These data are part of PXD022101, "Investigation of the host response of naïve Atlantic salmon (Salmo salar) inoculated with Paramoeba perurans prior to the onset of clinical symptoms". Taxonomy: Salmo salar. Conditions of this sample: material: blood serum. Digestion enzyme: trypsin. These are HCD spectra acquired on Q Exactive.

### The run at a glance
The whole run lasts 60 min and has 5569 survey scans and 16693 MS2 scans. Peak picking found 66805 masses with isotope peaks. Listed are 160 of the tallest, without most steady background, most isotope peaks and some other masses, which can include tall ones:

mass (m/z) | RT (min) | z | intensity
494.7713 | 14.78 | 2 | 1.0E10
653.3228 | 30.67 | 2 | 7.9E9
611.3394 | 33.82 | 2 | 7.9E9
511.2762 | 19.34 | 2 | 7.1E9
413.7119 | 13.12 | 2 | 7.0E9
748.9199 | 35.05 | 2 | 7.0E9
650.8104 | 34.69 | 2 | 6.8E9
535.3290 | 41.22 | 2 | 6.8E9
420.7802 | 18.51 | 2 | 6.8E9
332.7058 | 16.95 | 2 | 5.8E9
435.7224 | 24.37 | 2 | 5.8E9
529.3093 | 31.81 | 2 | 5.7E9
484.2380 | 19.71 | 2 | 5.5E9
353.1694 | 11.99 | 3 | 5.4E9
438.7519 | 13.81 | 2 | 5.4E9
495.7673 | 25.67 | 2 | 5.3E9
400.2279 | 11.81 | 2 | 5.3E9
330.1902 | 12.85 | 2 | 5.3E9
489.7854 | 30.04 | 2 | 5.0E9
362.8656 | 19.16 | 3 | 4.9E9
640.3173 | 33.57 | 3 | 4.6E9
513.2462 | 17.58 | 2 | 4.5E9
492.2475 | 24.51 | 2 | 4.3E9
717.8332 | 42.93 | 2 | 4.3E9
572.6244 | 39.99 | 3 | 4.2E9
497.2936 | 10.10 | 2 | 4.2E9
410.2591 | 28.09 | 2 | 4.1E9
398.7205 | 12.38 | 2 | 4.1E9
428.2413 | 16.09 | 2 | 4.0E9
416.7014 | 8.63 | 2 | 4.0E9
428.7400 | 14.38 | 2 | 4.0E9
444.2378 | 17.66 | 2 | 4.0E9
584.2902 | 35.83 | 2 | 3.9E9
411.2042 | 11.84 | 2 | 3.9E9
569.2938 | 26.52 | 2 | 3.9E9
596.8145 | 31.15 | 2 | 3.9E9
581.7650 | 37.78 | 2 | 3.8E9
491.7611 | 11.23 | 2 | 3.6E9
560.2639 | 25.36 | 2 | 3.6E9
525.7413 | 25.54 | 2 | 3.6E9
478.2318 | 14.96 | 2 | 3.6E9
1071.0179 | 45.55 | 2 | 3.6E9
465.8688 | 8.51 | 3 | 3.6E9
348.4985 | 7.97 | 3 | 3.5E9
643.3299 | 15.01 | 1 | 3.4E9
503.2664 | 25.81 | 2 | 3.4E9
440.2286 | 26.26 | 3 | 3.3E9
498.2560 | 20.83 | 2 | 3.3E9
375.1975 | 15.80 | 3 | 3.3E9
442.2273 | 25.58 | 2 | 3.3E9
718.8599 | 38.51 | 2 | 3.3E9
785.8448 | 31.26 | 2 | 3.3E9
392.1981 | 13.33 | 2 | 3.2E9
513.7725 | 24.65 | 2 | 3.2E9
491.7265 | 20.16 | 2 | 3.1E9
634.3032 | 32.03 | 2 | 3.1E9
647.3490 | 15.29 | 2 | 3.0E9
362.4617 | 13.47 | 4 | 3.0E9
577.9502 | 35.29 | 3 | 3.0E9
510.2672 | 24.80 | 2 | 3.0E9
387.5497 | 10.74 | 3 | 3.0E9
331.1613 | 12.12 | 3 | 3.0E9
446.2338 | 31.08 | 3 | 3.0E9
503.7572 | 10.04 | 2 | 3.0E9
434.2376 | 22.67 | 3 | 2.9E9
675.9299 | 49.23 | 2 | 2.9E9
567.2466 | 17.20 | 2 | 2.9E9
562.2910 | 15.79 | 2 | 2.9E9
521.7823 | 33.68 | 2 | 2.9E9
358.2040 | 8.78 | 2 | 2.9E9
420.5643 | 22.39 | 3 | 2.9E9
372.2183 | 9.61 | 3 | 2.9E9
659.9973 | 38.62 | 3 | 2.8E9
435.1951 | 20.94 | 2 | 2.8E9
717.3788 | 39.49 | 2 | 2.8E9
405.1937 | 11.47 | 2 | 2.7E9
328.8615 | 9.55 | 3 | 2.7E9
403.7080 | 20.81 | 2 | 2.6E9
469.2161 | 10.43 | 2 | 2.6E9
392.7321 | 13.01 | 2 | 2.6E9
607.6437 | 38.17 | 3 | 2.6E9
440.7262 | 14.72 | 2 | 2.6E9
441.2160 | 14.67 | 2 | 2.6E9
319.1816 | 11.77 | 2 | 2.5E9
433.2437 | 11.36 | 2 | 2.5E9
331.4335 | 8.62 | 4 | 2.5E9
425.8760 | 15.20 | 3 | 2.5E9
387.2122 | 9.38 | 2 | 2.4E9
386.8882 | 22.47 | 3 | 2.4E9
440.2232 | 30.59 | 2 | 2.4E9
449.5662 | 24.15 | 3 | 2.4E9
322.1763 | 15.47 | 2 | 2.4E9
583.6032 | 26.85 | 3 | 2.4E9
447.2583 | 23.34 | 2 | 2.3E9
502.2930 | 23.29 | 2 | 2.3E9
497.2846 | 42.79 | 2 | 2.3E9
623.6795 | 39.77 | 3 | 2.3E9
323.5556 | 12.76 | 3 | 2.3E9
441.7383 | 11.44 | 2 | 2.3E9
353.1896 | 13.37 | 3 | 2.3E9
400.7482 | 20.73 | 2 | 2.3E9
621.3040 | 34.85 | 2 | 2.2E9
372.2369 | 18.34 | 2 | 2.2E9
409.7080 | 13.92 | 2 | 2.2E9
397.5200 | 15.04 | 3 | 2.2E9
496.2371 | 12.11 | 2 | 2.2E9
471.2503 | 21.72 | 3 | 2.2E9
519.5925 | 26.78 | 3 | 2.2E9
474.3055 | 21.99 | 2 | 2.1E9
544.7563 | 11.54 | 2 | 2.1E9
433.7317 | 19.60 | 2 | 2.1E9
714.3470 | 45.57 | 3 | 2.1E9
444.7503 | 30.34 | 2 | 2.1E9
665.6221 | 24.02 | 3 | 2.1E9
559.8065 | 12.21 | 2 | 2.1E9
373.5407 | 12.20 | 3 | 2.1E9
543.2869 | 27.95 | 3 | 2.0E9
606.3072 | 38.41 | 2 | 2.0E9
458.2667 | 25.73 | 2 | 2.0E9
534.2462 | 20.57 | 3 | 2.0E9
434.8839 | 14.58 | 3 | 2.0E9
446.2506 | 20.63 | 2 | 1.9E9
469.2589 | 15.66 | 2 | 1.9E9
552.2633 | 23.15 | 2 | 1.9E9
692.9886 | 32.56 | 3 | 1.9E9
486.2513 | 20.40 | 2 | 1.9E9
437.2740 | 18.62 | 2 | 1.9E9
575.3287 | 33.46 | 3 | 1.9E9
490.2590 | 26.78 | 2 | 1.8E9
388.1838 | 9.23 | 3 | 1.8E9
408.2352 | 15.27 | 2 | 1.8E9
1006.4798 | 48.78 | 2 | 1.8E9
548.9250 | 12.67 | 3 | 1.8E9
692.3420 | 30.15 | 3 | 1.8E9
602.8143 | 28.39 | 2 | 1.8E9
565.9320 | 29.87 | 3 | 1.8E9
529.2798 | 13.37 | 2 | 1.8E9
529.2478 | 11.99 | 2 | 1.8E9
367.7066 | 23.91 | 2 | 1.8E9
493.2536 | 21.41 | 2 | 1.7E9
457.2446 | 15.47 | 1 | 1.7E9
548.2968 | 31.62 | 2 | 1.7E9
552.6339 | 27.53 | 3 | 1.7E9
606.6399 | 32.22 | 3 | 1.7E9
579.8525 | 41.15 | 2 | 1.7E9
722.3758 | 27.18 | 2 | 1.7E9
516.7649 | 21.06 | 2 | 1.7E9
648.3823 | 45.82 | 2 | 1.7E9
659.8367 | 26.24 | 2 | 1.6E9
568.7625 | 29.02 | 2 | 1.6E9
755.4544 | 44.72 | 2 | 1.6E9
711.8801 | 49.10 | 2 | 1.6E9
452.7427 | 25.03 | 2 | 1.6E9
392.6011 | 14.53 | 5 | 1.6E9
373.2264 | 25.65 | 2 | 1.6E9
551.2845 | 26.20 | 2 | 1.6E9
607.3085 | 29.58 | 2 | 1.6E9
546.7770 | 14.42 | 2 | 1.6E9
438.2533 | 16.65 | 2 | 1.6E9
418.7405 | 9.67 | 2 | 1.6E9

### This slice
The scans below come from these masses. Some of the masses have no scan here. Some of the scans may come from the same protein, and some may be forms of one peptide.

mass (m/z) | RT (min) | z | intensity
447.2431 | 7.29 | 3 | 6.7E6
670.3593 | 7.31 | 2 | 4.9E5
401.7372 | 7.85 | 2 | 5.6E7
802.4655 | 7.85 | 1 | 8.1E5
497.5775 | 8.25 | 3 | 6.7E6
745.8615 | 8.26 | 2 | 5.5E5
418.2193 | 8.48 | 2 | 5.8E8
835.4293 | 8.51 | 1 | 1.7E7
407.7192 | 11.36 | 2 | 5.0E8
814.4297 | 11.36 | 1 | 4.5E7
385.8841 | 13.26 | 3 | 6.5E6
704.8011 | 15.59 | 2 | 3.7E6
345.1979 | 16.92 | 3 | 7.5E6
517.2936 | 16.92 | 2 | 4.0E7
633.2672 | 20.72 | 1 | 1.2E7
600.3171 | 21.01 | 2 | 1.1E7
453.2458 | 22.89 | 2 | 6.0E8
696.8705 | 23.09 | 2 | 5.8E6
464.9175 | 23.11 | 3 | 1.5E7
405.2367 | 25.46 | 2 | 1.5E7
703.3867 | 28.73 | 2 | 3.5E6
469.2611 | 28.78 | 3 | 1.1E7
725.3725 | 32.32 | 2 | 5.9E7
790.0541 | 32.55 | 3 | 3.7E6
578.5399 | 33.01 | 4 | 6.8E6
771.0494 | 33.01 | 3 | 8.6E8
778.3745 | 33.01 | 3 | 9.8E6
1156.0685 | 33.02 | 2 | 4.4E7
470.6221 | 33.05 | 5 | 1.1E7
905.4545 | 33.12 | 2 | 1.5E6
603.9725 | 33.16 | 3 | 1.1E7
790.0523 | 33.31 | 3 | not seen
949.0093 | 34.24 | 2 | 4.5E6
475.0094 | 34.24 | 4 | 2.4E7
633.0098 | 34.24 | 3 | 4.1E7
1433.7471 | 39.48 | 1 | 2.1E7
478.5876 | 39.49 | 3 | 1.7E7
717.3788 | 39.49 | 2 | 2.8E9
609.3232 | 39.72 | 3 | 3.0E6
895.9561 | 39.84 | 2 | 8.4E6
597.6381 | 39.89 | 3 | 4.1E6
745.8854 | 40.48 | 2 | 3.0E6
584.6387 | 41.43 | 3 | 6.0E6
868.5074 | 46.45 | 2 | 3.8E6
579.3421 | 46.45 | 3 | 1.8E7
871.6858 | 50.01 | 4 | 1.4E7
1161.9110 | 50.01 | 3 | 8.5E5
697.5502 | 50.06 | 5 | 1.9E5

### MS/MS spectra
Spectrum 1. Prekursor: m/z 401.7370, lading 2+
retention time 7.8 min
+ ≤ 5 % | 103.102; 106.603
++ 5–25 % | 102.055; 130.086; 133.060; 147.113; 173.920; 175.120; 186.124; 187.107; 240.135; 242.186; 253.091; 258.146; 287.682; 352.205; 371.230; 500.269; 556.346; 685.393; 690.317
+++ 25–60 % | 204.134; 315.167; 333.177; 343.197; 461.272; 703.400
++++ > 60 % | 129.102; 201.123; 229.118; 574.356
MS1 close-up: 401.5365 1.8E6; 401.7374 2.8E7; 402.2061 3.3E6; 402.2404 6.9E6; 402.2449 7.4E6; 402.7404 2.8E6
Ion assignments: {"y1": 147.113, "y2": 204.134, "y3": 333.177, "y4": 461.272, "y5": 574.356, "y5++": 287.682, "y6": 703.400, "y6++": 352.205, "b2": 229.118, "y1-H2O": 129.102, "y1-NH3": 130.086, "y2-H2O": 186.124, "y2-NH3": 187.107, "y3-H2O": 315.167, "y5-H2O": 556.346, "y6-H2O": 685.393, "y6-H2O++": 343.197, "a2": 201.123, "KE-H2O internal": 240.135, "IK internal": 242.186, "KE internal": 258.146, "EIK internal": 371.230, "EIKE internal": 500.269, "Imm-E": 102.055}
Candidate peptides:
* VEIKEGK (prob. 0.99)

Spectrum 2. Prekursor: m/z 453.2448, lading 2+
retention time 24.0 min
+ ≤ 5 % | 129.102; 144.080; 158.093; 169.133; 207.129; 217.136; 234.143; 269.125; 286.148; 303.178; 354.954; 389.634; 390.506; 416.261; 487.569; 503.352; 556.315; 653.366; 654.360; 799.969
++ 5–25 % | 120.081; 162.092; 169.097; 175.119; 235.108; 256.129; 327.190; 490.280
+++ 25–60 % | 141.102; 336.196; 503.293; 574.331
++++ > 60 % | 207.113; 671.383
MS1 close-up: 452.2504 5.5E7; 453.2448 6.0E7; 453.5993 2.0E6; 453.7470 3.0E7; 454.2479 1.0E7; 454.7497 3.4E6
Ion assignments: {"y1": 175.119, "y2": 303.178, "y3": 416.261, "y4": 503.293, "y5": 574.331, "y6": 671.383, "y6++": 336.196, "b2": 235.108, "y1-NH3": 158.093, "y2-NH3": 286.148, "y5-H2O": 556.315, "y6-H2O": 653.366, "y6-NH3": 654.360, "y6-H2O++": 327.190, "a2": 207.113, "PA-CO internal": 141.102, "PA internal": 169.097, "PAS internal": 256.129, "Imm-F": 120.081}
Candidate peptides:
* SFPASLQR (prob. 0.99)

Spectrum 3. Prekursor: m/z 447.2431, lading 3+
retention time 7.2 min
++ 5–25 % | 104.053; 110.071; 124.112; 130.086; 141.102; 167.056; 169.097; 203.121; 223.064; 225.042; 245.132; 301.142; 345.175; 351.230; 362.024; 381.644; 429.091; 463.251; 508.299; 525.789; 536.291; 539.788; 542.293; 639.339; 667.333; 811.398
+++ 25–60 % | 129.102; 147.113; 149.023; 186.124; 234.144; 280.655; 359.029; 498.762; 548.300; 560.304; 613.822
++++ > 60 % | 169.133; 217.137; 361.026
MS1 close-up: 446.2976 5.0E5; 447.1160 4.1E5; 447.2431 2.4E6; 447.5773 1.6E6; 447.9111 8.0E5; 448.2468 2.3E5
Ion assignments: {"y1": 147.113, "y2": 234.144, "y4": 463.251, "y5": 560.304, "y5++": 280.655, "y7": 811.398, "y8++": 498.762, "y9++": 548.300, "y10++": 613.822, "b2": 245.132, "y1-H2O": 129.102, "y1-NH3": 130.086, "y3-NH3": 345.175, "y5-H2O": 542.293, "y9-NH3++": 539.788, "a2": 217.137, "VK(+57.02)NH internal": 536.291, "Imm-M": 104.053, "Imm-H": 110.071}
Candidate peptides:
* IMVK(+57.02)NHPTQSK (prob. 0.70)
* something unlisted (prob. 0.30)

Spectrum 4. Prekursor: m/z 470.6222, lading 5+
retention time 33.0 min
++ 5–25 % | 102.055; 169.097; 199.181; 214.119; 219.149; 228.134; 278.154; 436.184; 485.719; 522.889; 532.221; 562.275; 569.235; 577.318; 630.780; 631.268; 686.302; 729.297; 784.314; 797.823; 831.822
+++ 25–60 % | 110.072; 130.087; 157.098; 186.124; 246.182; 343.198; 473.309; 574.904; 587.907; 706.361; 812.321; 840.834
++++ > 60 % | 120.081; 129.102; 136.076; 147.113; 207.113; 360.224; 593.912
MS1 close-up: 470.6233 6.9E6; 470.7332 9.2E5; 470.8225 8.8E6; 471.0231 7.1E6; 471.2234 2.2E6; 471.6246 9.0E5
Ion assignments: {"y1": 147.113, "y2": 246.182, "y3": 360.224, "y4": 473.309, "y12++": 630.780, "b2": 157.098, "b14++": 797.823, "y1-NH3": 130.087, "y3-NH3": 343.198, "y13-H2O++": 686.302, "a2": 129.102, "NV-CO internal": 186.124, "NV internal": 214.119, "NI internal": 228.134, "Imm-E": 102.055, "Imm-H": 110.072, "Imm-F": 120.081}
Candidate peptides:
* VGSNENIFVESQDHAGGPLNVK, carrying a calcium ion in place of two protons (+37.947 Da) at an undetermined site (prob. 0.40)
* something unlisted (prob. 0.60)

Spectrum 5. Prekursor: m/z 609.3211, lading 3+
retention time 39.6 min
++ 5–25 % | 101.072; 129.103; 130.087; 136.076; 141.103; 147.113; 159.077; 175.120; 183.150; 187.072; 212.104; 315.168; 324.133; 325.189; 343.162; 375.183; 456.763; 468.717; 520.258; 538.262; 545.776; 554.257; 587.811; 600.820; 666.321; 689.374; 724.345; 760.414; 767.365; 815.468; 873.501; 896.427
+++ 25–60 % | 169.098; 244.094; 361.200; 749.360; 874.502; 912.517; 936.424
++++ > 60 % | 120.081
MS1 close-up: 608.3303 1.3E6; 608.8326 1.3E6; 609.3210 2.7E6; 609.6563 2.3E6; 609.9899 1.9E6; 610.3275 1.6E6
Ion assignments: {"y1": 147.113, "y7": 815.468, "y8": 912.517, "y8++": 456.763, "b2": 324.133, "b4": 538.262, "b5": 666.321, "b6": 767.365, "y1-H2O": 129.103, "y1-NH3": 130.087, "b4-H2O": 520.258, "b6-H2O": 749.360, "b6-H2O++": 375.183, "b7-H2O": 896.427, "PNI internal": 325.189, "IND internal": 343.162, "PNIND internal": 554.257, "Imm-Q": 101.072, "Imm-F": 120.081}
Candidate peptides:
* EH(+57.02)ITQTFPNINDLVK (prob. 0.45)
* (+57.02)-EHITQTFPNINDLVK (prob. 0.35)
* E(+57.02)HITQTFPNINDLVK (prob. 0.10)

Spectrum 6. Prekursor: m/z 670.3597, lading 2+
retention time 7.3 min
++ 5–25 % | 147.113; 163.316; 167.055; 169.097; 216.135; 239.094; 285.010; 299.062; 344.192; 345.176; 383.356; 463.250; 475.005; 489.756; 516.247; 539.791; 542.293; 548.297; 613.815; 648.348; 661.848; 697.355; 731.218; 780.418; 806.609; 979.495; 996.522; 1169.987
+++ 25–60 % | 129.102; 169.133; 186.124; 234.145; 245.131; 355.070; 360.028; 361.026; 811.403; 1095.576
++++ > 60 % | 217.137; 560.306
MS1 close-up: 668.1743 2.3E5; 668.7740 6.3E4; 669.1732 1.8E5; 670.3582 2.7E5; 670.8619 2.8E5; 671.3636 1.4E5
Ion assignments: {"y1": 147.113, "y2": 234.145, "y4": 463.250, "y5": 560.306, "y6": 697.355, "y7": 811.403, "y8": 996.522, "y9": 1095.576, "y9++": 548.297, "y10++": 613.815, "b2": 245.131, "b6": 780.418, "b8++": 489.756, "y1-H2O": 129.102, "y2-H2O": 216.135, "y3-H2O": 344.192, "y3-NH3": 345.176, "y5-H2O": 542.293, "y8-NH3": 979.495, "y9-NH3++": 539.791, "a2": 217.137, "prec-NH3++": 661.848}
Candidate peptides:
* IMVK(+57.02)NHPTQSK (prob. 0.90)

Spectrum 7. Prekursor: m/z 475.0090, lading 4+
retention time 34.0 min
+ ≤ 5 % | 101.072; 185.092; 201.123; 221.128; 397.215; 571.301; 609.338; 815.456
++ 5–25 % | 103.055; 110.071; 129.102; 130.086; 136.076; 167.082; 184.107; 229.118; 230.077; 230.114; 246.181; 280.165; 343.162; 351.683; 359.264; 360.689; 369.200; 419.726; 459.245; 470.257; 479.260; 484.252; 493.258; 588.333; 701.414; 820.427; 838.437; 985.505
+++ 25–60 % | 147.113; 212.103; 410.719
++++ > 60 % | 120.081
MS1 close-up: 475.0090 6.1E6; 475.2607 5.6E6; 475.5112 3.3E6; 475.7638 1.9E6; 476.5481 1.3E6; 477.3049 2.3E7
Ion assignments: {"y1": 147.113, "y2": 246.181, "y3": 359.264, "y5": 588.333, "y6": 701.414, "y7": 815.456, "b5": 609.338, "b6++": 369.200, "b7": 838.437, "b7++": 419.726, "b8": 985.505, "b8++": 493.258, "y1-H2O": 129.102, "y1-NH3": 130.086, "y5-NH3": 571.301, "b6-NH3++": 360.689, "b7-H2O": 820.427, "b7-H2O++": 410.719, "b8-H2O++": 484.252, "PN-CO internal": 184.107, "DL-CO internal": 201.123, "PN internal": 212.103, "DL internal": 229.118, "ND internal": 230.077, "TQ internal": 230.114, "IND internal": 343.162, "Imm-Q": 101.072, "Imm-H": 110.071, "Imm-F": 120.081}
Candidate peptides:
* KEHITQTFPNINDLVK (prob. 0.99)

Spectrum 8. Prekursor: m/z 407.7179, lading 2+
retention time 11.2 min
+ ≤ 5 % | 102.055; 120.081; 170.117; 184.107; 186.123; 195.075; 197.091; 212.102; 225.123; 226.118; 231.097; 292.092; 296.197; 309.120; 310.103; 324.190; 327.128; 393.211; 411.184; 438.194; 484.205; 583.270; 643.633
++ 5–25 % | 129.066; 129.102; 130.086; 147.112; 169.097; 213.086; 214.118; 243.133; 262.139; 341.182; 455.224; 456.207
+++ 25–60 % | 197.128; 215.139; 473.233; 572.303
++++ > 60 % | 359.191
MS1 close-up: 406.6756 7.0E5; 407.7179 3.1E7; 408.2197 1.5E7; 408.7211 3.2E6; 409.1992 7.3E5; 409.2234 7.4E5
Ion assignments: {"y1": 147.112, "y2": 262.139, "y3": 359.191, "y4": 473.233, "y5": 572.303, "b2": 243.133, "y1-H2O": 129.102, "y1-NH3": 130.086, "y3-H2O": 341.182, "y4-H2O": 455.224, "y4-NH3": 456.207, "b2-H2O": 225.123, "b3-H2O": 324.190, "a1": 102.055, "a2": 215.139, "NP-CO internal": 184.107, "VN-CO internal": 186.123, "NP internal": 212.102, "PD internal": 213.086, "VN internal": 214.118, "NPD internal": 327.128}
Candidate peptides:
* EIVNPDK (prob. 0.99)

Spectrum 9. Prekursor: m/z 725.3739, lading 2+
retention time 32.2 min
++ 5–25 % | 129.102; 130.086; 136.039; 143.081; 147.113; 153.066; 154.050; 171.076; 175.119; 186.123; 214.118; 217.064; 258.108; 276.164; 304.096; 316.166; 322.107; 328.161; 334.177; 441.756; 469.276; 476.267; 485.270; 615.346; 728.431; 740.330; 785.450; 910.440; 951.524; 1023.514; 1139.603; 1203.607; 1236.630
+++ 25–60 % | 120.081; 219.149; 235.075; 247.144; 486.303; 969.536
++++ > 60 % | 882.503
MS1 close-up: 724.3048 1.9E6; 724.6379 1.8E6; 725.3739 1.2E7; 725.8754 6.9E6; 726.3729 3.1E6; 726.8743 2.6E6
Ion assignments: {"y1": 175.119, "y2": 276.164, "y4": 486.303, "y5": 615.346, "y6": 728.431, "y7": 785.450, "y8": 882.503, "y8++": 441.756, "y9": 969.536, "y9++": 485.270, "y11": 1203.607, "b2": 247.144, "b3": 334.177, "y4-NH3": 469.276, "y9-H2O": 951.524, "y9-H2O++": 476.267, "y11-CH4SO": 1139.603, "b3-H2O": 316.166, "a2": 219.149, "SM(+15.99)-H2O internal": 217.064, "SM(+15.99) internal": 235.075, "SM(+15.99)S-H2O internal": 304.096, "SM(+15.99)S internal": 322.107, "Imm-F": 120.081}
Candidate peptides:
* VFSM(+15.99)SPGLEPLTR (prob. 0.99)

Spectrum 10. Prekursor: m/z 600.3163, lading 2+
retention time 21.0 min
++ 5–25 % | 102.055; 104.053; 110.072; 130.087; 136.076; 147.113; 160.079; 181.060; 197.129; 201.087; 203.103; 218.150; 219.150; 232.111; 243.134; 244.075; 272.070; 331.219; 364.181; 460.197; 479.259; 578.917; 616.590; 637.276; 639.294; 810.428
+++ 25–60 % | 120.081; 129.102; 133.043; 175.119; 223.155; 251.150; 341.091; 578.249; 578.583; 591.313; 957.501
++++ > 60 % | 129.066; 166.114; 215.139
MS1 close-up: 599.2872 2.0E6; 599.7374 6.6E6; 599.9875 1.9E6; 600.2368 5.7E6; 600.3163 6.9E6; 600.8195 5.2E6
Ion assignments: {"y1": 147.113, "y2": 218.150, "y7": 810.428, "y8": 957.501, "y8++": 479.259, "b2": 243.134, "y1-H2O": 129.102, "y1-NH3": 130.087, "a1": 102.055, "a2": 215.139, "prec-H2O++": 591.313, "Imm-F": 120.081}
Candidate peptides:
* EIFVDKEVAK and a sodium ion in place of a proton (+21.982 Da), position not fixed by the fragments (prob. 0.40)
* something unlisted (prob. 0.60)

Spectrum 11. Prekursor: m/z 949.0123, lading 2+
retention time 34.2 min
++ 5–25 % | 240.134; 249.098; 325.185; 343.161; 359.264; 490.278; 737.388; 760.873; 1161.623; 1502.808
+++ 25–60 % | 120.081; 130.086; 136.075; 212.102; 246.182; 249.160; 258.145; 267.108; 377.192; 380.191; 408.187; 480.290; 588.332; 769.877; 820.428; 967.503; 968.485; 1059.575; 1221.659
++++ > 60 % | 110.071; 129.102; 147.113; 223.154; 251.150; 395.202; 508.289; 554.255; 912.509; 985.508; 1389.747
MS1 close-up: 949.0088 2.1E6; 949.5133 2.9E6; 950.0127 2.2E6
Same neutral mass as scan 7, at another charge and at about the same time. The peaks in common include that scan's b8, y1, y2, y3 and y5.
Ion assignments: {"y1": 147.113, "y2": 246.182, "y3": 359.264, "y5": 588.332, "y8": 912.509, "y9": 1059.575, "y12": 1389.747, "y13": 1502.808, "y14++": 820.428, "b2": 258.145, "b3": 395.202, "b4": 508.289, "b6": 737.388, "b8": 985.508, "b13++": 769.877, "y1-H2O": 129.102, "y1-NH3": 130.086, "b2-H2O": 240.134, "b3-H2O": 377.192, "b4-H2O": 490.278, "b8-H2O": 967.503, "b8-NH3": 968.485, "b13-H2O++": 760.873, "a4": 480.290, "PN internal": 212.102, "HI-CO internal": 223.154, "EH-H2O internal": 249.098, "HI internal": 251.150, "EH internal": 267.108, "PNI internal": 325.185, "IND internal": 343.161, "EHI internal": 380.191, "PNIND internal": 554.255, "Imm-H": 110.071, "Imm-F": 120.081}
Candidate peptides:
* KEHITQTFPNINDLVK (prob. 0.99)

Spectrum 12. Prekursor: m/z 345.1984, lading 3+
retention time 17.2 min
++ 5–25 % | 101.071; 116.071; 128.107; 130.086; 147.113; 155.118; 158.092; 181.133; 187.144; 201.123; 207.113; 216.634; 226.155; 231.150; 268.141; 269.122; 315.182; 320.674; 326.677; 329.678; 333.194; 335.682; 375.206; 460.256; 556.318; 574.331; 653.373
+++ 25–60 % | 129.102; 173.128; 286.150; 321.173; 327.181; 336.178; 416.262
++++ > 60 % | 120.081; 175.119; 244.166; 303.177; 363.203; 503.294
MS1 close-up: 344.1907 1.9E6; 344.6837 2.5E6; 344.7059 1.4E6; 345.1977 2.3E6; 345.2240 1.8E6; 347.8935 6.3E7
Compared with scan 2, this peptide measures about 128.10 Da heavier. Recurring here: scan 2's y1, y2, y3, y4 and y5. Moved by the same mass: scan 2's b2 to 363.203 (b3 here).
Ion assignments: {"y1": 175.119, "y2": 303.177, "y3": 416.262, "y4": 503.294, "y5": 574.331, "b3": 363.203, "b4": 460.256, "y1-NH3": 158.092, "y2-NH3": 286.150, "y5-H2O": 556.318, "y6-H2O": 653.373, "SL-CO internal": 173.128, "SL internal": 201.123, "Imm-Q": 101.071, "Imm-F": 120.081}
Candidate peptides:
* KSFPASLQR (prob. 0.99)

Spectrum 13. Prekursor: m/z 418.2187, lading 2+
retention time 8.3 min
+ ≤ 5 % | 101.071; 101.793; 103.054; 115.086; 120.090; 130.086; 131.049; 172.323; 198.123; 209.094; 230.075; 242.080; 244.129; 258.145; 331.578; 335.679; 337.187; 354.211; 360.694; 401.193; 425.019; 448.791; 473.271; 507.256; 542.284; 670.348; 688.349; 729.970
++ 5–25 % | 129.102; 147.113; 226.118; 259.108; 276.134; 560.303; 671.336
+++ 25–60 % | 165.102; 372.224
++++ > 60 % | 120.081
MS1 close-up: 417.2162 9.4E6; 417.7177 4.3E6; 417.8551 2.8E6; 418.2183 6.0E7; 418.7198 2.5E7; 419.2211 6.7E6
Ion assignments: {"y1": 147.113, "y3": 372.224, "y4": 473.271, "y5": 560.303, "b2": 276.134, "y1-H2O": 129.102, "y1-NH3": 130.086, "y2-NH3": 258.145, "y3-H2O": 354.211, "y6-H2O": 670.348, "y6-NH3": 671.336, "y6-H2O++": 335.679, "b2-NH3": 259.108, "PQ-CO internal": 198.123, "PQ internal": 226.118, "Imm-Q": 101.071, "Imm-F": 120.081}
Candidate peptides:
* FQSTPQK (prob. 0.99)

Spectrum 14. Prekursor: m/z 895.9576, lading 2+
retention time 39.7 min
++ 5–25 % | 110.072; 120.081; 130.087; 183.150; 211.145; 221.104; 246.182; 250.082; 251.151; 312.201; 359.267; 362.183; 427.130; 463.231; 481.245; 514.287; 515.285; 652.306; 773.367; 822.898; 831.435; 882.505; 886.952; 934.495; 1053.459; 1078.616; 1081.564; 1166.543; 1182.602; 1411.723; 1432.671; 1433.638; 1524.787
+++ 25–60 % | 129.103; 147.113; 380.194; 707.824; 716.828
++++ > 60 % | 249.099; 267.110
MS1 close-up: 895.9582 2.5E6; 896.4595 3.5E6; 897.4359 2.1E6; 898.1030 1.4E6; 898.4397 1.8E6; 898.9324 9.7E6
Against scan 7, the neutral mass is about 106.11 Da lighter. Shared peaks include scan 7's y1, y2 and y3.
Ion assignments: {"y1": 147.113, "y2": 246.182, "y3": 359.267, "y8": 934.495, "y9": 1081.564, "y10": 1182.602, "y12": 1411.723, "y13": 1524.787, "y14++": 831.435, "b2": 267.110, "b3": 380.194, "b4": 481.245, "b12": 1432.671, "b12++": 716.828, "b13++": 773.367, "b14++": 822.898, "y1-H2O": 129.103, "y1-NH3": 130.087, "b2-H2O": 249.099, "b3-H2O": 362.183, "b4-H2O": 463.231, "b12-H2O++": 707.824, "prec-H2O++": 886.952, "HI internal": 251.151, "Imm-H": 110.072, "Imm-F": 120.081}
Candidate peptides:
* EHITQTFPNINDLVK, carrying a sodium ion in place of a proton (+21.982 Da) at an undetermined site (prob. 0.90)

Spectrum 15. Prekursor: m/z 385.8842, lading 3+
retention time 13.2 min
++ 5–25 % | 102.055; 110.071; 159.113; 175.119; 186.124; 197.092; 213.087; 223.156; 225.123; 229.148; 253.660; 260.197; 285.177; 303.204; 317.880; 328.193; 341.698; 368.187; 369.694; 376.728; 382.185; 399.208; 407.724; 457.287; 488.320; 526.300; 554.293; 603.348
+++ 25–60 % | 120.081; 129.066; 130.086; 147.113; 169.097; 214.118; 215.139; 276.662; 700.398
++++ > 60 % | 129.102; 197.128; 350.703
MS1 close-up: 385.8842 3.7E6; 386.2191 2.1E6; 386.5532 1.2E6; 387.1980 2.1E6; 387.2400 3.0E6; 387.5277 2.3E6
Against scan 8, the neutral mass is about 341.21 Da heavier. The peaks in common include scan 8's y1. Moved by the same mass: scan 8's y2 to 603.348 (y5 here), y3 to 700.398 (y6 here).
Ion assignments: {"y1": 147.113, "y3": 303.204, "y4": 488.320, "y5": 603.348, "y6": 700.398, "y6++": 350.703, "y7++": 407.724, "y1-H2O": 129.102, "y1-NH3": 130.086, "y6-H2O++": 341.698, "y7-NH3++": 399.208, "b2-H2O": 225.123, "a1": 102.055, "a2": 215.139, "PDK(+57.02)GV internal": 554.293}
Candidate peptides:
* EIVNPDK(+57.02)GVK (prob. 0.75)
* something unlisted (prob. 0.25)

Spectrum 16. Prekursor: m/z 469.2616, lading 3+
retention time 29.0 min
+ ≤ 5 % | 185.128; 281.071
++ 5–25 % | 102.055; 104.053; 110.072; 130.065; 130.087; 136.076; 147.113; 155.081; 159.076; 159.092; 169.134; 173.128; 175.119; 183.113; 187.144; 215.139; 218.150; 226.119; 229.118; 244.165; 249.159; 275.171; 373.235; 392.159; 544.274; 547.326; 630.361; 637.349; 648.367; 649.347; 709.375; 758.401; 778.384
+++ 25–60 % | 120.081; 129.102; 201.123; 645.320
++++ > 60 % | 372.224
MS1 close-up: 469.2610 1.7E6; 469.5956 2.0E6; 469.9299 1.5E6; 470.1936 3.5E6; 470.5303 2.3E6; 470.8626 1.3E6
Ion assignments: {"y1": 147.113, "y2": 218.150, "y3": 275.171, "y4": 372.224, "y6": 544.274, "y7": 645.320, "y8": 758.401, "b5": 547.326, "b6": 648.367, "y1-H2O": 129.102, "y1-NH3": 130.087, "y2-NH3": 201.123, "b2-NH3": 183.113, "b6-H2O": 630.361, "PG internal": 155.081, "TG internal": 159.076, "LT-CO internal": 187.144, "LT internal": 215.139, "PGA internal": 226.119, "Imm-F": 120.081}
Candidate peptides:
* KAFSLTITGDPGAK (prob. 0.99)

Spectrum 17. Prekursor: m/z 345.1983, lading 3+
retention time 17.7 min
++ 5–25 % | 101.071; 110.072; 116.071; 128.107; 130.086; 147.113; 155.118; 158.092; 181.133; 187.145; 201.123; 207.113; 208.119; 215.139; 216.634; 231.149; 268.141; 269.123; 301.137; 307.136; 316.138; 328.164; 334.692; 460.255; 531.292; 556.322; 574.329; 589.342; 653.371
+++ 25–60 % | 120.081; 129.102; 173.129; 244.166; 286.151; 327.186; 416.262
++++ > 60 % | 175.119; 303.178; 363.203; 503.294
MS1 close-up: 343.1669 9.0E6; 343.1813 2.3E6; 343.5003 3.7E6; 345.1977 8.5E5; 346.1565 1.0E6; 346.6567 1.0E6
The same precursor as scan 12. The peaks in common include scan 12's b3, b4, y1, y2, y3, y4 and y5.
Ion assignments: {"y1": 175.119, "y2": 303.178, "y3": 416.262, "y4": 503.294, "y5": 574.329, "b3": 363.203, "b4": 460.255, "b5": 531.292, "y1-NH3": 158.092, "y2-NH3": 286.151, "y5-H2O": 556.322, "y6-H2O": 653.371, "y6-H2O++": 327.186, "SL-CO internal": 173.129, "SL internal": 201.123, "Imm-Q": 101.071, "Imm-F": 120.081}
Candidate peptides:
* KSFPASLQR (prob. 0.99)

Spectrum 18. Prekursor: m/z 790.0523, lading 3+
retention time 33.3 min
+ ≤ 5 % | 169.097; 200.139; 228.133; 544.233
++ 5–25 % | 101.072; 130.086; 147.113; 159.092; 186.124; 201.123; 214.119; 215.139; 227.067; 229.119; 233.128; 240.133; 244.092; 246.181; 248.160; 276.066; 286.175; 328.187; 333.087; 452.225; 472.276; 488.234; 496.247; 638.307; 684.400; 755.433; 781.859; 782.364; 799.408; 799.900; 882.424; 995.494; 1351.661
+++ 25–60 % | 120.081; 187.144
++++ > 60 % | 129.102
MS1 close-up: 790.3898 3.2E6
Ion assignments: {"y1": 147.113, "y2": 246.181, "y7": 684.400, "y8": 755.433, "y13": 1351.661, "y15++": 799.408, "b2": 214.119, "b5": 544.233, "y1-NH3": 130.086, "a1": 129.102, "a2": 186.124, "NI-CO internal": 200.139, "VE-CO internal": 201.123, "NI internal": 228.133, "VE internal": 229.119, "NE internal": 244.092, "Imm-Q": 101.072, "Imm-F": 120.081}
Candidate peptides:
* (+57.02)-VGSNENIFVESQDHAGGPLNVK (prob. 0.35)
* something unlisted (prob. 0.65)

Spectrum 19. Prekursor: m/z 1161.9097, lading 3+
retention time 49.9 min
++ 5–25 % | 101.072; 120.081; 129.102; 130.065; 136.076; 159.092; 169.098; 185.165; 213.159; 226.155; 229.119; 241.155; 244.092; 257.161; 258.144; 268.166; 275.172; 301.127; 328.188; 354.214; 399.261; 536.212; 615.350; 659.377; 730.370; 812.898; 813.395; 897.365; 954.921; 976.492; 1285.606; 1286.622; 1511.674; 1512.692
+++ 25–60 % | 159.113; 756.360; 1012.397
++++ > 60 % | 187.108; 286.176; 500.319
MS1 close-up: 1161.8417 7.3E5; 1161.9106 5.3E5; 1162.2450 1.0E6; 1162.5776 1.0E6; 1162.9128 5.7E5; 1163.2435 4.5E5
Ion assignments: {"y2": 275.172, "y4": 500.319, "y5": 615.350, "y6": 730.370, "y11": 1285.606, "y13++": 756.360, "y14++": 812.898, "b2": 187.108, "b3": 286.176, "b4": 399.261, "y1-H2O": 129.102, "y2-H2O": 257.161, "y2-NH3": 258.144, "b2-H2O": 169.098, "b3-H2O": 268.166, "a2": 159.113, "VL-CO internal": 185.165, "VL internal": 213.159, "PK internal": 226.155, "LD internal": 229.119, "DQ internal": 244.092, "VLD internal": 328.188, "PKQ internal": 354.214, "PEGDH internal": 536.212, "Imm-Q": 101.072, "Imm-F": 120.081, "y14++ iso1": 813.395}
Candidate peptides:
* SVVLDQANNFQAMTQLVIPEGDHFVDDPKQK (prob. 0.90)

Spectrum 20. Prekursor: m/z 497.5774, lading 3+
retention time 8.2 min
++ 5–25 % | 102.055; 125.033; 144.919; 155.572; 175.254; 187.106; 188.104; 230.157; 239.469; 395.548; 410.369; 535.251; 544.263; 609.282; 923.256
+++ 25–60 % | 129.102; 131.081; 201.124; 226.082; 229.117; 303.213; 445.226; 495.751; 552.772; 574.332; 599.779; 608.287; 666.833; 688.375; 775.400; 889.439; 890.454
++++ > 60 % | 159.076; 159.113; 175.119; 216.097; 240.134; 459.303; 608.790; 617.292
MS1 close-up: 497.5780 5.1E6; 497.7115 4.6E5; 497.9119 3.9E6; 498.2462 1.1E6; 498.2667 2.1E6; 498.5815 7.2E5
Ion assignments: {"y1": 175.119, "y2": 303.213, "y4": 459.303, "y4++": 230.157, "y5": 574.332, "y6": 688.375, "y7": 775.400, "y8": 889.439, "y8++": 445.226, "y9++": 495.751, "y10++": 552.772, "y11++": 617.292, "y12++": 666.833, "b2": 159.076, "y10-NH3++": 544.263, "y11-H2O++": 608.287, "y11-NH3++": 608.790, "b3-H2O": 240.134, "a2": 131.081, "SV-CO internal": 159.113, "SV internal": 187.106, "NT-CO internal": 188.104, "VE-CO internal": 201.124, "NT internal": 216.097, "VE internal": 229.117, "Imm-E": 102.055}
Candidate peptides:
* ASVENTNSNDGVKR (prob. 0.99)

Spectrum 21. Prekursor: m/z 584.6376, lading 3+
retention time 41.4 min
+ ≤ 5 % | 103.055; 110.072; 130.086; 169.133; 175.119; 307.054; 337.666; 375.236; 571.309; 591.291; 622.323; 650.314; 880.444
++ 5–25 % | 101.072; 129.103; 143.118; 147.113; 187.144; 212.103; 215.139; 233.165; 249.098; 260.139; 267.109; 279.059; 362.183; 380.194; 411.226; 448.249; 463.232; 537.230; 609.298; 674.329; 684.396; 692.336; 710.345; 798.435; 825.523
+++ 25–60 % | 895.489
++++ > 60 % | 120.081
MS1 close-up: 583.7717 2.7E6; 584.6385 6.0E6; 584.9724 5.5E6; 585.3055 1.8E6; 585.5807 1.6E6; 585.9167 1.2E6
Against scan 14, the neutral mass is about 39.01 Da lighter. Recurring here: that scan's b2, b3 and y1. Moved by the same mass: scan 14's y8 to 895.489.
Ion assignments: {"y1": 147.113, "y5": 571.309, "y6": 684.396, "y7": 798.435, "y8": 895.489, "y8++": 448.249, "b2": 267.109, "b3": 380.194, "b5": 609.298, "b6": 710.345, "y1-H2O": 129.103, "y1-NH3": 130.086, "b2-H2O": 249.098, "b3-H2O": 362.183, "b4-H2O": 463.232, "b6-H2O": 692.336, "IT-CO internal": 187.144, "PN internal": 212.103, "IT internal": 215.139, "PNIN(-17.03)D internal": 537.230, "PNIN(-17.03)DL internal": 650.314, "Imm-Q": 101.072, "Imm-H": 110.072, "Imm-F": 120.081}
Candidate peptides:
* EHITQTFPNIN(-17.03)DLVK (prob. 0.60)
* EHITQTFPN(-17.03)INDLVK (prob. 0.10)
* something unlisted (prob. 0.30)

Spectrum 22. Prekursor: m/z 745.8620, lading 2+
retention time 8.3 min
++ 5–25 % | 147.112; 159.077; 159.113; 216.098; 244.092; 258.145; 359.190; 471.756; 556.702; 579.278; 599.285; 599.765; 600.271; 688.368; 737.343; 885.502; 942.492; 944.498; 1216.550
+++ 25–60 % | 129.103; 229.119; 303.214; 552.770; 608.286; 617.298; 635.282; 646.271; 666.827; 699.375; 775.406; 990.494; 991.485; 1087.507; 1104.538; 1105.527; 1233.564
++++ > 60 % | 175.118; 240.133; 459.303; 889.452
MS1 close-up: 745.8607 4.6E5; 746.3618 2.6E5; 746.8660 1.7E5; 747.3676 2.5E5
The same neutral mass as scan 20, in a different charge state and at about the same time. The peaks in common include scan 20's y2, y4, y6, y7, y8, y10++, y11++ and y12++.
Ion assignments: {"y1": 175.118, "y2": 303.214, "y4": 459.303, "y6": 688.368, "y7": 775.406, "y8": 889.452, "y9": 990.494, "y10": 1104.538, "y10++": 552.770, "y11": 1233.564, "y11++": 617.298, "y12++": 666.827, "b2": 159.077, "b3": 258.145, "y10-NH3": 1087.507, "y11-NH3": 1216.550, "y11-H2O++": 608.286, "b3-H2O": 240.133, "prec-NH3++": 737.343, "NT internal": 216.098, "VE internal": 229.119, "EN internal": 244.092}
Candidate peptides:
* ASVENTNSNDGVKR (prob. 0.99)

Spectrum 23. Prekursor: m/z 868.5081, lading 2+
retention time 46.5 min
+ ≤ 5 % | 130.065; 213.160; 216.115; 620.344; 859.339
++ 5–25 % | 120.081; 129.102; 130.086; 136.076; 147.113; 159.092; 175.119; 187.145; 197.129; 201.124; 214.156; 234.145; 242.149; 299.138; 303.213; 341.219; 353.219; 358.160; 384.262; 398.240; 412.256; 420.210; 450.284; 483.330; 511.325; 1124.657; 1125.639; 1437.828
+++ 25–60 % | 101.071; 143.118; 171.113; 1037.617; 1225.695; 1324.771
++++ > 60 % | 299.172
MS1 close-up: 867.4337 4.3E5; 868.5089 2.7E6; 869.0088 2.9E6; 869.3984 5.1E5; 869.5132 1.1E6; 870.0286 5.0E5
Ion assignments: {"y1": 175.119, "y2": 303.213, "y3": 450.284, "y8": 1037.617, "y9": 1124.657, "y10": 1225.695, "y11": 1324.771, "b2": 171.113, "b3": 299.172, "b4": 412.256, "b5": 511.325, "a2": 143.118, "a4": 384.262, "a5": 483.330, "VT internal": 201.124, "IV internal": 213.160, "IQ-CO internal": 214.156, "IQ internal": 242.149, "QIV internal": 341.219, "Imm-Q": 101.071, "Imm-F": 120.081, "Imm-Y": 136.076}
Candidate peptides:
* GIQIVTSPYTILFKR (prob. 0.99)

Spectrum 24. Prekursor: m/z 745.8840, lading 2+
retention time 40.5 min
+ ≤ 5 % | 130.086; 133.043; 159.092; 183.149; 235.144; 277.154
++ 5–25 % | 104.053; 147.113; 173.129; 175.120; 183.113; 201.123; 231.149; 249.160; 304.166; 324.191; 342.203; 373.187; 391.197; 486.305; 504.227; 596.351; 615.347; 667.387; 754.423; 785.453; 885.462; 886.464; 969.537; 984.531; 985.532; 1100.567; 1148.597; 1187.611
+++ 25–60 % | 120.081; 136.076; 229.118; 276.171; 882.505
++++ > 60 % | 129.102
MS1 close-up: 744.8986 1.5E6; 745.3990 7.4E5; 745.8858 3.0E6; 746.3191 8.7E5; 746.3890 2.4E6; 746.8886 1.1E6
Compared with scan 9, this peptide measures about 41.02 Da heavier. Shared peaks include that scan's y1, y4, y5, y7, y8 and y9.
Ion assignments: {"y1": 175.120, "y4": 486.305, "y5": 615.347, "y7": 785.453, "y8": 882.505, "y9": 969.537, "y11": 1187.611, "b2": 304.166, "b3": 391.197, "b3-H2O": 373.187, "b4-H2O": 504.227, "a1": 129.102, "Imm-M": 104.053, "Imm-F": 120.081}
Candidate peptides:
* (+57.02)-VFSMSPGLEPLTR (prob. 0.70)
* something unlisted (prob. 0.30)

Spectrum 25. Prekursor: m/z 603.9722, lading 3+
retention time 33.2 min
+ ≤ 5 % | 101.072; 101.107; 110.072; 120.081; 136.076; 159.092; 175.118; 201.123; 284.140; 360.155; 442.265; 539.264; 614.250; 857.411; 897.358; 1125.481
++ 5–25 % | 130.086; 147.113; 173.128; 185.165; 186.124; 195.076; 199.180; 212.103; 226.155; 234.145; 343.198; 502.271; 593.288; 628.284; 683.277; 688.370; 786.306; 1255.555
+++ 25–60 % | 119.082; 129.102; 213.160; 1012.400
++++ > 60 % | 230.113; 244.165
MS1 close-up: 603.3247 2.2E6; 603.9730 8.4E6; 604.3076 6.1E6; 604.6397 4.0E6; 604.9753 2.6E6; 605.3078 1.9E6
Ion assignments: {"y1": 147.113, "y2": 244.165, "y7": 857.411, "y11": 1255.555, "y11++": 628.284, "b2": 230.113, "b3": 343.198, "b4": 442.265, "y1-H2O": 129.102, "y1-NH3": 130.086, "y2-H2O": 226.155, "b2-H2O": 212.103, "LV-CO internal": 185.165, "LV internal": 213.160, "PEGDHF internal": 683.277, "Imm-Q": 101.072, "Imm-K": 101.107, "Imm-H": 110.072, "Imm-F": 120.081}
Candidate peptides:
* TQLVIPEGDHFVDDPK (prob. 0.90)

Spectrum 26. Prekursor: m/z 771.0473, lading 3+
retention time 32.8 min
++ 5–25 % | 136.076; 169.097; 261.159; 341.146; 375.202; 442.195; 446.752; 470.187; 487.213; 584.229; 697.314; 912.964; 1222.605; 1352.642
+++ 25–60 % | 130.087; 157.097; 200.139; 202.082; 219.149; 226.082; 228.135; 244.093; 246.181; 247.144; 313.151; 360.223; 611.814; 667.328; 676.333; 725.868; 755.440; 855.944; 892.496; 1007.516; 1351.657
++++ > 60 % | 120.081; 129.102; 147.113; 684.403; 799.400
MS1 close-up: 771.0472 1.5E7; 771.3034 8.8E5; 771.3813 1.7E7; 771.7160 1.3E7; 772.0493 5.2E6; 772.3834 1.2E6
Ion assignments: {"y1": 147.113, "y2": 246.181, "y3": 360.223, "y7": 684.403, "y8": 755.440, "y9": 892.496, "y9++": 446.752, "y10": 1007.516, "y12": 1222.605, "y12++": 611.814, "y13": 1351.657, "y13++": 676.333, "y14++": 725.868, "y15++": 799.400, "y16++": 855.944, "y17++": 912.964, "b2": 157.097, "b5": 487.213, "y1-NH3": 130.087, "y13-H2O++": 667.328, "b4-NH3": 341.146, "b5-NH3": 470.187, "b6-NH3": 584.229, "b7-NH3": 697.314, "a2": 129.102, "NI-CO internal": 200.139, "SN internal": 202.082, "FV-CO internal": 219.149, "NE-H2O internal": 226.082, "NI internal": 228.135, "NE internal": 244.093, "FV internal": 247.144, "IF internal": 261.159, "NIF internal": 375.202, "Imm-F": 120.081}
Candidate peptides:
* VGSNENIFVESQDHAGGPLNVK (prob. 0.99)

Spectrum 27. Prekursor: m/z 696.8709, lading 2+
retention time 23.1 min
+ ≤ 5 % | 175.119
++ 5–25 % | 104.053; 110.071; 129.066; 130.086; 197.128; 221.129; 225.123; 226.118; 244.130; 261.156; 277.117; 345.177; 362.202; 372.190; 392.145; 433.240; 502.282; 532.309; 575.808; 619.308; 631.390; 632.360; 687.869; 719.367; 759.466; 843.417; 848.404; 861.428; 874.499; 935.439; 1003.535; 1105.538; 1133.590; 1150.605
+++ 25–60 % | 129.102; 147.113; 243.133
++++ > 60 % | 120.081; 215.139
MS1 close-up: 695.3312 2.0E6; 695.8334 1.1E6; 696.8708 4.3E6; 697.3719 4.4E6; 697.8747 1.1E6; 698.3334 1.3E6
Ion assignments: {"y1": 147.113, "y2": 261.156, "y3": 362.202, "y4": 433.240, "y5": 532.309, "y7": 759.466, "y8": 874.499, "y9": 1003.535, "y9++": 502.282, "y10": 1150.605, "y10++": 575.808, "y11++": 632.360, "b2": 243.133, "b7": 861.428, "y1-H2O": 129.102, "y1-NH3": 130.086, "y2-NH3": 244.130, "y3-NH3": 345.177, "y10-NH3": 1133.590, "b2-H2O": 225.123, "b3-H2O": 372.190, "b7-H2O": 843.417, "a2": 215.139, "prec-H2O++": 687.869, "FE internal": 277.117, "FED internal": 392.145, "Imm-F": 120.081}
Candidate peptides:
* EIFEDKVVATNK (prob. 0.99)

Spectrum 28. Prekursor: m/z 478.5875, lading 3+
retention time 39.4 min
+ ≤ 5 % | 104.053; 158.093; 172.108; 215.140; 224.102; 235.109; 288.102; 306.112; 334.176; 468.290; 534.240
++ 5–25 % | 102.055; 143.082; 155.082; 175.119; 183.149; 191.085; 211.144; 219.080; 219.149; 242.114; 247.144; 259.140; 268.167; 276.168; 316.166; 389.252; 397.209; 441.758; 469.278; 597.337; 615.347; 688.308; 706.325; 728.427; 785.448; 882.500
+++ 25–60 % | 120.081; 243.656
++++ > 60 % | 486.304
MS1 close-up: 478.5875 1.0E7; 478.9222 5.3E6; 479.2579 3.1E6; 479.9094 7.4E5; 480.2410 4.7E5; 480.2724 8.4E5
Compared with scan 9, the neutral mass is about 15.99 Da lighter. Shared peaks include scan 9's y1, y2, y4, y5, y6, y7, y8 and y8++.
Ion assignments: {"y1": 175.119, "y2": 276.168, "y3": 389.252, "y4": 486.304, "y4++": 243.656, "y5": 615.347, "y6": 728.427, "y7": 785.448, "y8": 882.500, "y8++": 441.758, "b2": 247.144, "b3": 334.176, "b7": 706.325, "y1-NH3": 158.093, "y2-NH3": 259.140, "y4-H2O": 468.290, "y4-NH3": 469.278, "y5-H2O": 597.337, "b3-H2O": 316.166, "b5-H2O": 534.240, "b7-H2O": 688.308, "a2": 219.149, "PG internal": 155.082, "PL-CO internal": 183.149, "SM-CO internal": 191.085, "PL internal": 211.144, "LT internal": 215.140, "SM internal": 219.080, "SPG-H2O internal": 224.102, "FS internal": 235.109, "SPG internal": 242.114, "PGL internal": 268.167, "SMS-H2O internal": 288.102, "SMS internal": 306.112, "PGLE internal": 397.209, "Imm-E": 102.055, "Imm-M": 104.053, "Imm-F": 120.081}
Candidate peptides:
* VFSMSPGLEPLTR (prob. 0.99)

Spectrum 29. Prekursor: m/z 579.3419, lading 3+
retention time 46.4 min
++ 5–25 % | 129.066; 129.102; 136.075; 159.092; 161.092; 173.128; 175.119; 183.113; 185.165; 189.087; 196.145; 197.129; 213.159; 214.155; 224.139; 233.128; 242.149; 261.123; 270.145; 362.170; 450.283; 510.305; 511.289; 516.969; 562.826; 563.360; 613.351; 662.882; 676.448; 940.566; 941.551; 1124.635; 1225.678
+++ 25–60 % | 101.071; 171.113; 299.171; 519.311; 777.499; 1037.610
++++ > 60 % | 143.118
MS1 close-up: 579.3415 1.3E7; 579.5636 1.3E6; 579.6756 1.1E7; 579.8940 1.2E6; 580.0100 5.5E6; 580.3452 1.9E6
The same neutral mass as scan 23, in a different charge state and at about the same time. Recurring here: that scan's b2, b3, y1, y3, y8, y9 and y10.
Ion assignments: {"y1": 175.119, "y3": 450.283, "y4": 563.360, "y5": 676.448, "y6": 777.499, "y7": 940.566, "y8": 1037.610, "y8++": 519.311, "y9": 1124.635, "y9++": 562.826, "y10": 1225.678, "y10++": 613.351, "y11++": 662.882, "b2": 171.113, "b3": 299.171, "y8-H2O++": 510.305, "a2": 143.118, "TS-CO internal": 161.092, "IV-CO internal": 185.165, "TS internal": 189.087, "IV internal": 213.159, "IQ-CO internal": 214.155, "PY-CO internal": 233.128, "IQ internal": 242.149, "PY internal": 261.123, "PYT internal": 362.170, "Imm-Q": 101.071, "Imm-Y": 136.075}
Candidate peptides:
* GIQIVTSPYTILFKR (prob. 0.99)

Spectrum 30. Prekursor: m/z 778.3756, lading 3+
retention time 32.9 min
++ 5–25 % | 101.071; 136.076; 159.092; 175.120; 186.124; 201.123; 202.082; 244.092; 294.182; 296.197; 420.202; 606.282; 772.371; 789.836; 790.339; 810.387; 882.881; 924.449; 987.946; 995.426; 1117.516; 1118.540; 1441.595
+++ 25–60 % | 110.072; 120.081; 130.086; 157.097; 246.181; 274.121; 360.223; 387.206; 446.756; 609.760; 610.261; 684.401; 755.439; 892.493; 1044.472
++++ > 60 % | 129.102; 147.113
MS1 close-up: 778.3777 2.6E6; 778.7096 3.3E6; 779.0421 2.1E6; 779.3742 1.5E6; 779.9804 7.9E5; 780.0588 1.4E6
Ion assignments: {"y1": 147.113, "y2": 246.181, "y3": 360.223, "y7": 684.401, "y8": 755.439, "y9": 892.493, "y9++": 446.756, "y15++": 810.387, "y21++": 1117.516, "b2": 157.097, "b13": 1441.595, "b14++": 789.836, "b20++": 1044.472, "y1-NH3": 130.086, "y11-NH3": 1118.540, "a2": 129.102, "prec-H2O+++": 772.371, "SN internal": 202.082, "NE internal": 244.092, "Imm-Q": 101.071, "Imm-H": 110.072, "Imm-F": 120.081, "b14++ iso1": 790.339}
Candidate peptides:
* VGSNENIFVESQDHAGGPLNVK + a sodium ion in place of a proton (+21.982 Da) (site open) (prob. 0.40)
* something unlisted (prob. 0.60)

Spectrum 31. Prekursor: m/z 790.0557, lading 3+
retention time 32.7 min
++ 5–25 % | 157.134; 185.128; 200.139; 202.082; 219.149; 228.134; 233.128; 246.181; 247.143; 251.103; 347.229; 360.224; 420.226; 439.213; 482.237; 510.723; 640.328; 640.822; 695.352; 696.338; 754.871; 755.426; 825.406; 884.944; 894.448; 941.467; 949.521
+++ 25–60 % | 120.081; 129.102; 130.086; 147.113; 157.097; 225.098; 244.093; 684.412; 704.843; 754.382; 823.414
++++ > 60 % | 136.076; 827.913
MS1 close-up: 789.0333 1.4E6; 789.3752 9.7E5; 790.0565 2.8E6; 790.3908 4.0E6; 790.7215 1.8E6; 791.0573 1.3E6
Against scan 26, this peptide measures about 57.03 Da heavier. The peaks in common include that scan's b2, y1, y2 and y3. Shifted by that mass, divided by the ion's charge: that scan's y9 to 949.521, y12++ to 640.328, y13++ to 704.843, y14++ to 754.382, y15++ to 827.913.
Ion assignments: {"y1": 147.113, "y2": 246.181, "y3": 360.224, "y9": 949.521, "y12++": 640.328, "y13++": 704.843, "y14++": 754.382, "y15++": 827.913, "b2": 157.097, "y1-NH3": 130.086, "b7-H2O": 696.338, "a2": 129.102, "NI-CO internal": 200.139, "SN internal": 202.082, "FV-CO internal": 219.149, "NI internal": 228.134, "NE internal": 244.093, "FV internal": 247.143, "Imm-F": 120.081}
Candidate peptides:
* VGSNENIFVESQDH(+57.02)AGGPLNVK (prob. 0.70)
* something unlisted (prob. 0.30)

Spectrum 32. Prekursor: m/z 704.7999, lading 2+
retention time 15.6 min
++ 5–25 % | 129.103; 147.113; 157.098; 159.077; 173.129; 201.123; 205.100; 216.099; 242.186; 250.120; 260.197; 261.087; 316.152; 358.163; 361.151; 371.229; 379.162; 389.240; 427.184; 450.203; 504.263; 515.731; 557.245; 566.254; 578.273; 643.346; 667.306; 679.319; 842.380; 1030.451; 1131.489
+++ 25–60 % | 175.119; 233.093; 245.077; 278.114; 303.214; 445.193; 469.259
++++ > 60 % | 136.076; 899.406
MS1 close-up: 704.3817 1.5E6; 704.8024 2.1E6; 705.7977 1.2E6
Ion assignments: {"y1": 175.119, "y2": 303.214, "y4": 578.273, "y5": 679.319, "y6": 842.380, "y7": 899.406, "y7++": 450.203, "y8": 1030.451, "y8++": 515.731, "y9": 1131.489, "y9++": 566.254, "b2": 278.114, "b3": 379.162, "y9-H2O++": 557.245, "b2-NH3": 261.087, "b3-H2O": 361.151, "a2": 250.120, "NT internal": 216.099, "Imm-Y": 136.076}
Candidate peptides:
* YNTMGYTC(+57.02)DKR (prob. 0.99)

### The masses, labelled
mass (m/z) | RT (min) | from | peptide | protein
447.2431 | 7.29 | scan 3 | IMVK(+57.02)NHPTQSK (uncertain) | Complement C3 (A0A1S3QRL5), if the peptide is right
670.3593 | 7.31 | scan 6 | IMVK(+57.02)NHPTQSK | Complement C3 (A0A1S3QRL5)
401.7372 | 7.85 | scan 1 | VEIKEGK | Complement C3 (A0A1S3QRL5)
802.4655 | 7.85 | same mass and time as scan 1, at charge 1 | VEIKEGK | Complement C3 (A0A1S3QRL5)
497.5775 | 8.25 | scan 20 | ASVENTNSNDGVKR | a variant or close relative of Complement C3 (A0A1S3QRL5)
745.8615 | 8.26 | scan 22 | ASVENTNSNDGVKR | a variant or close relative of Complement C3 (A0A1S3QRL5)
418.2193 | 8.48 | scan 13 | FQSTPQK | Complement C3 (A0A1S3QRL5)
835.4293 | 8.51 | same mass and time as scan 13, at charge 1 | FQSTPQK | Complement C3 (A0A1S3QRL5)
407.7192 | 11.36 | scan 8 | EIVNPDK | Complement C3 (A0A1S3QRL5)
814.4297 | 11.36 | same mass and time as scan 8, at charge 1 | EIVNPDK | Complement C3 (A0A1S3QRL5)
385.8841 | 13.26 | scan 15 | EIVNPDK(+57.02)GVK (uncertain) | Complement C3 (A0A1S3QRL5), if the peptide is right
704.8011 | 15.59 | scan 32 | YNTMGYTC(+57.02)DKR | a variant or close relative of Complement C3 (A0A1S3QRL5)
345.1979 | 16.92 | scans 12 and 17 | KSFPASLQR | Complement C3 (A0A1S3QRL5)
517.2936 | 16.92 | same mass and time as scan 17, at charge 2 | KSFPASLQR | Complement C3 (A0A1S3QRL5)
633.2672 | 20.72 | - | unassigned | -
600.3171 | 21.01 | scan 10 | EIFVDKEVAK with a sodium ion in place of a proton (+21.982 Da) (unlocalised) (only a guess) | Complement C3 (A0A1S3QRL5), if the peptide is right
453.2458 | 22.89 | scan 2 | SFPASLQR | Complement C3 (A0A1S3QRL5)
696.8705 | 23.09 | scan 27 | EIFEDKVVATNK | a variant or close relative of Complement C3 (A0A1S3QRL5)
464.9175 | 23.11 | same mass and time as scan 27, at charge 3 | EIFEDKVVATNK | a variant or close relative of Complement C3 (A0A1S3QRL5)
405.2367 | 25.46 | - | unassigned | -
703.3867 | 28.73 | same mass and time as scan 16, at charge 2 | KAFSLTITGDPGAK | a variant or close relative of Complement C3 (A0A1S3QRL5)
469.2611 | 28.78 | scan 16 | KAFSLTITGDPGAK | a variant or close relative of Complement C3 (A0A1S3QRL5)
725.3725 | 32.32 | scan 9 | VFSM(+15.99)SPGLEPLTR | Complement C3 (A0A1S3QRL5)
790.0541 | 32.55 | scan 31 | VGSNENIFVESQDH(+57.02)AGGPLNVK (uncertain) | Complement C3 (A0A1S3QRL5), if the peptide is right
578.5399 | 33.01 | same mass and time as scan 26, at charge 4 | VGSNENIFVESQDHAGGPLNVK | Complement C3 (A0A1S3QRL5)
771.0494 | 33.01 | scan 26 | VGSNENIFVESQDHAGGPLNVK | Complement C3 (A0A1S3QRL5)
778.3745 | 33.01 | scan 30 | VGSNENIFVESQDHAGGPLNVK + a sodium ion in place of a proton (+21.982 Da) (site open) (only a guess) | Complement C3 (A0A1S3QRL5), if the peptide is right
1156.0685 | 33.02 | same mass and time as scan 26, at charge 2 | VGSNENIFVESQDHAGGPLNVK | Complement C3 (A0A1S3QRL5)
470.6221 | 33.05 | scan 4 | VGSNENIFVESQDHAGGPLNVK with a calcium ion in place of two protons (+37.947 Da); the site is not settled (only a guess) | Complement C3 (A0A1S3QRL5), if the peptide is right
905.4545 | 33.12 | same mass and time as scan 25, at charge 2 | TQLVIPEGDHFVDDPK | Complement C3 (A0A1S3QRL5)
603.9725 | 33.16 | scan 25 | TQLVIPEGDHFVDDPK | Complement C3 (A0A1S3QRL5)
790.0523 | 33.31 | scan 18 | (+57.02)-VGSNENIFVESQDHAGGPLNVK (only a guess) | Complement C3 (A0A1S3QRL5), if the peptide is right
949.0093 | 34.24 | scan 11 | KEHITQTFPNINDLVK | Complement C3 (A0A1S3QRL5)
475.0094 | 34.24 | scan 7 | KEHITQTFPNINDLVK | Complement C3 (A0A1S3QRL5)
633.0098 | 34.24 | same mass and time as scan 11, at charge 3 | KEHITQTFPNINDLVK | Complement C3 (A0A1S3QRL5)
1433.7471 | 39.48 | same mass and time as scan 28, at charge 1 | VFSMSPGLEPLTR | Complement C3 (A0A1S3QRL5)
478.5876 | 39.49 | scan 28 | VFSMSPGLEPLTR | Complement C3 (A0A1S3QRL5)
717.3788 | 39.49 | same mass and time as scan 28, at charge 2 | VFSMSPGLEPLTR | Complement C3 (A0A1S3QRL5)
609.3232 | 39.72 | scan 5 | EH(+57.02)ITQTFPNINDLVK (site uncertain) | Complement C3 (A0A1S3QRL5)
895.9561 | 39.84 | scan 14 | EHITQTFPNINDLVK, carrying a sodium ion in place of a proton (+21.982 Da) at an undetermined site | Complement C3 (A0A1S3QRL5)
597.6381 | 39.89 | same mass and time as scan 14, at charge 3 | EHITQTFPNINDLVK with a sodium ion in place of a proton (+21.982 Da) (unlocalised) | Complement C3 (A0A1S3QRL5)
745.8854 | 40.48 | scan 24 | (+57.02)-VFSMSPGLEPLTR (uncertain) | Complement C3 (A0A1S3QRL5), if the peptide is right
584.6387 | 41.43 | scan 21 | EHITQTFPNIN(-17.03)DLVK (uncertain) | Complement C3 (A0A1S3QRL5), if the peptide is right
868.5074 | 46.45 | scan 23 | GIQIVTSPYTILFKR | Complement C3 (A0A1S3QRL5)
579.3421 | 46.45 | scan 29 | GIQIVTSPYTILFKR | Complement C3 (A0A1S3QRL5)
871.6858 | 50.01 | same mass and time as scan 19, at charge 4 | SVVLDQANNFQAMTQLVIPEGDHFVDDPKQK | Complement C3 (A0A1S3QRL5)
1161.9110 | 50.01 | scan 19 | SVVLDQANNFQAMTQLVIPEGDHFVDDPKQK | Complement C3 (A0A1S3QRL5)
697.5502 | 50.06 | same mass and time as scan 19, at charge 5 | SVVLDQANNFQAMTQLVIPEGDHFVDDPKQK | Complement C3 (A0A1S3QRL5)

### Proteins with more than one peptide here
- Scans 1, 2, 5, 6, 7, 8, 9, 11, 12, 13, 14, 16, 17, 19, 20, 22, 23, 25, 26, 27, 28, 29 and 32: 17 peptides of Complement C3 (LOC106595495, A0A1S3QRL5) or of its close relatives. Scans 3, 4, 10, 15, 18, 21, 24, 30 and 31 may belong here too.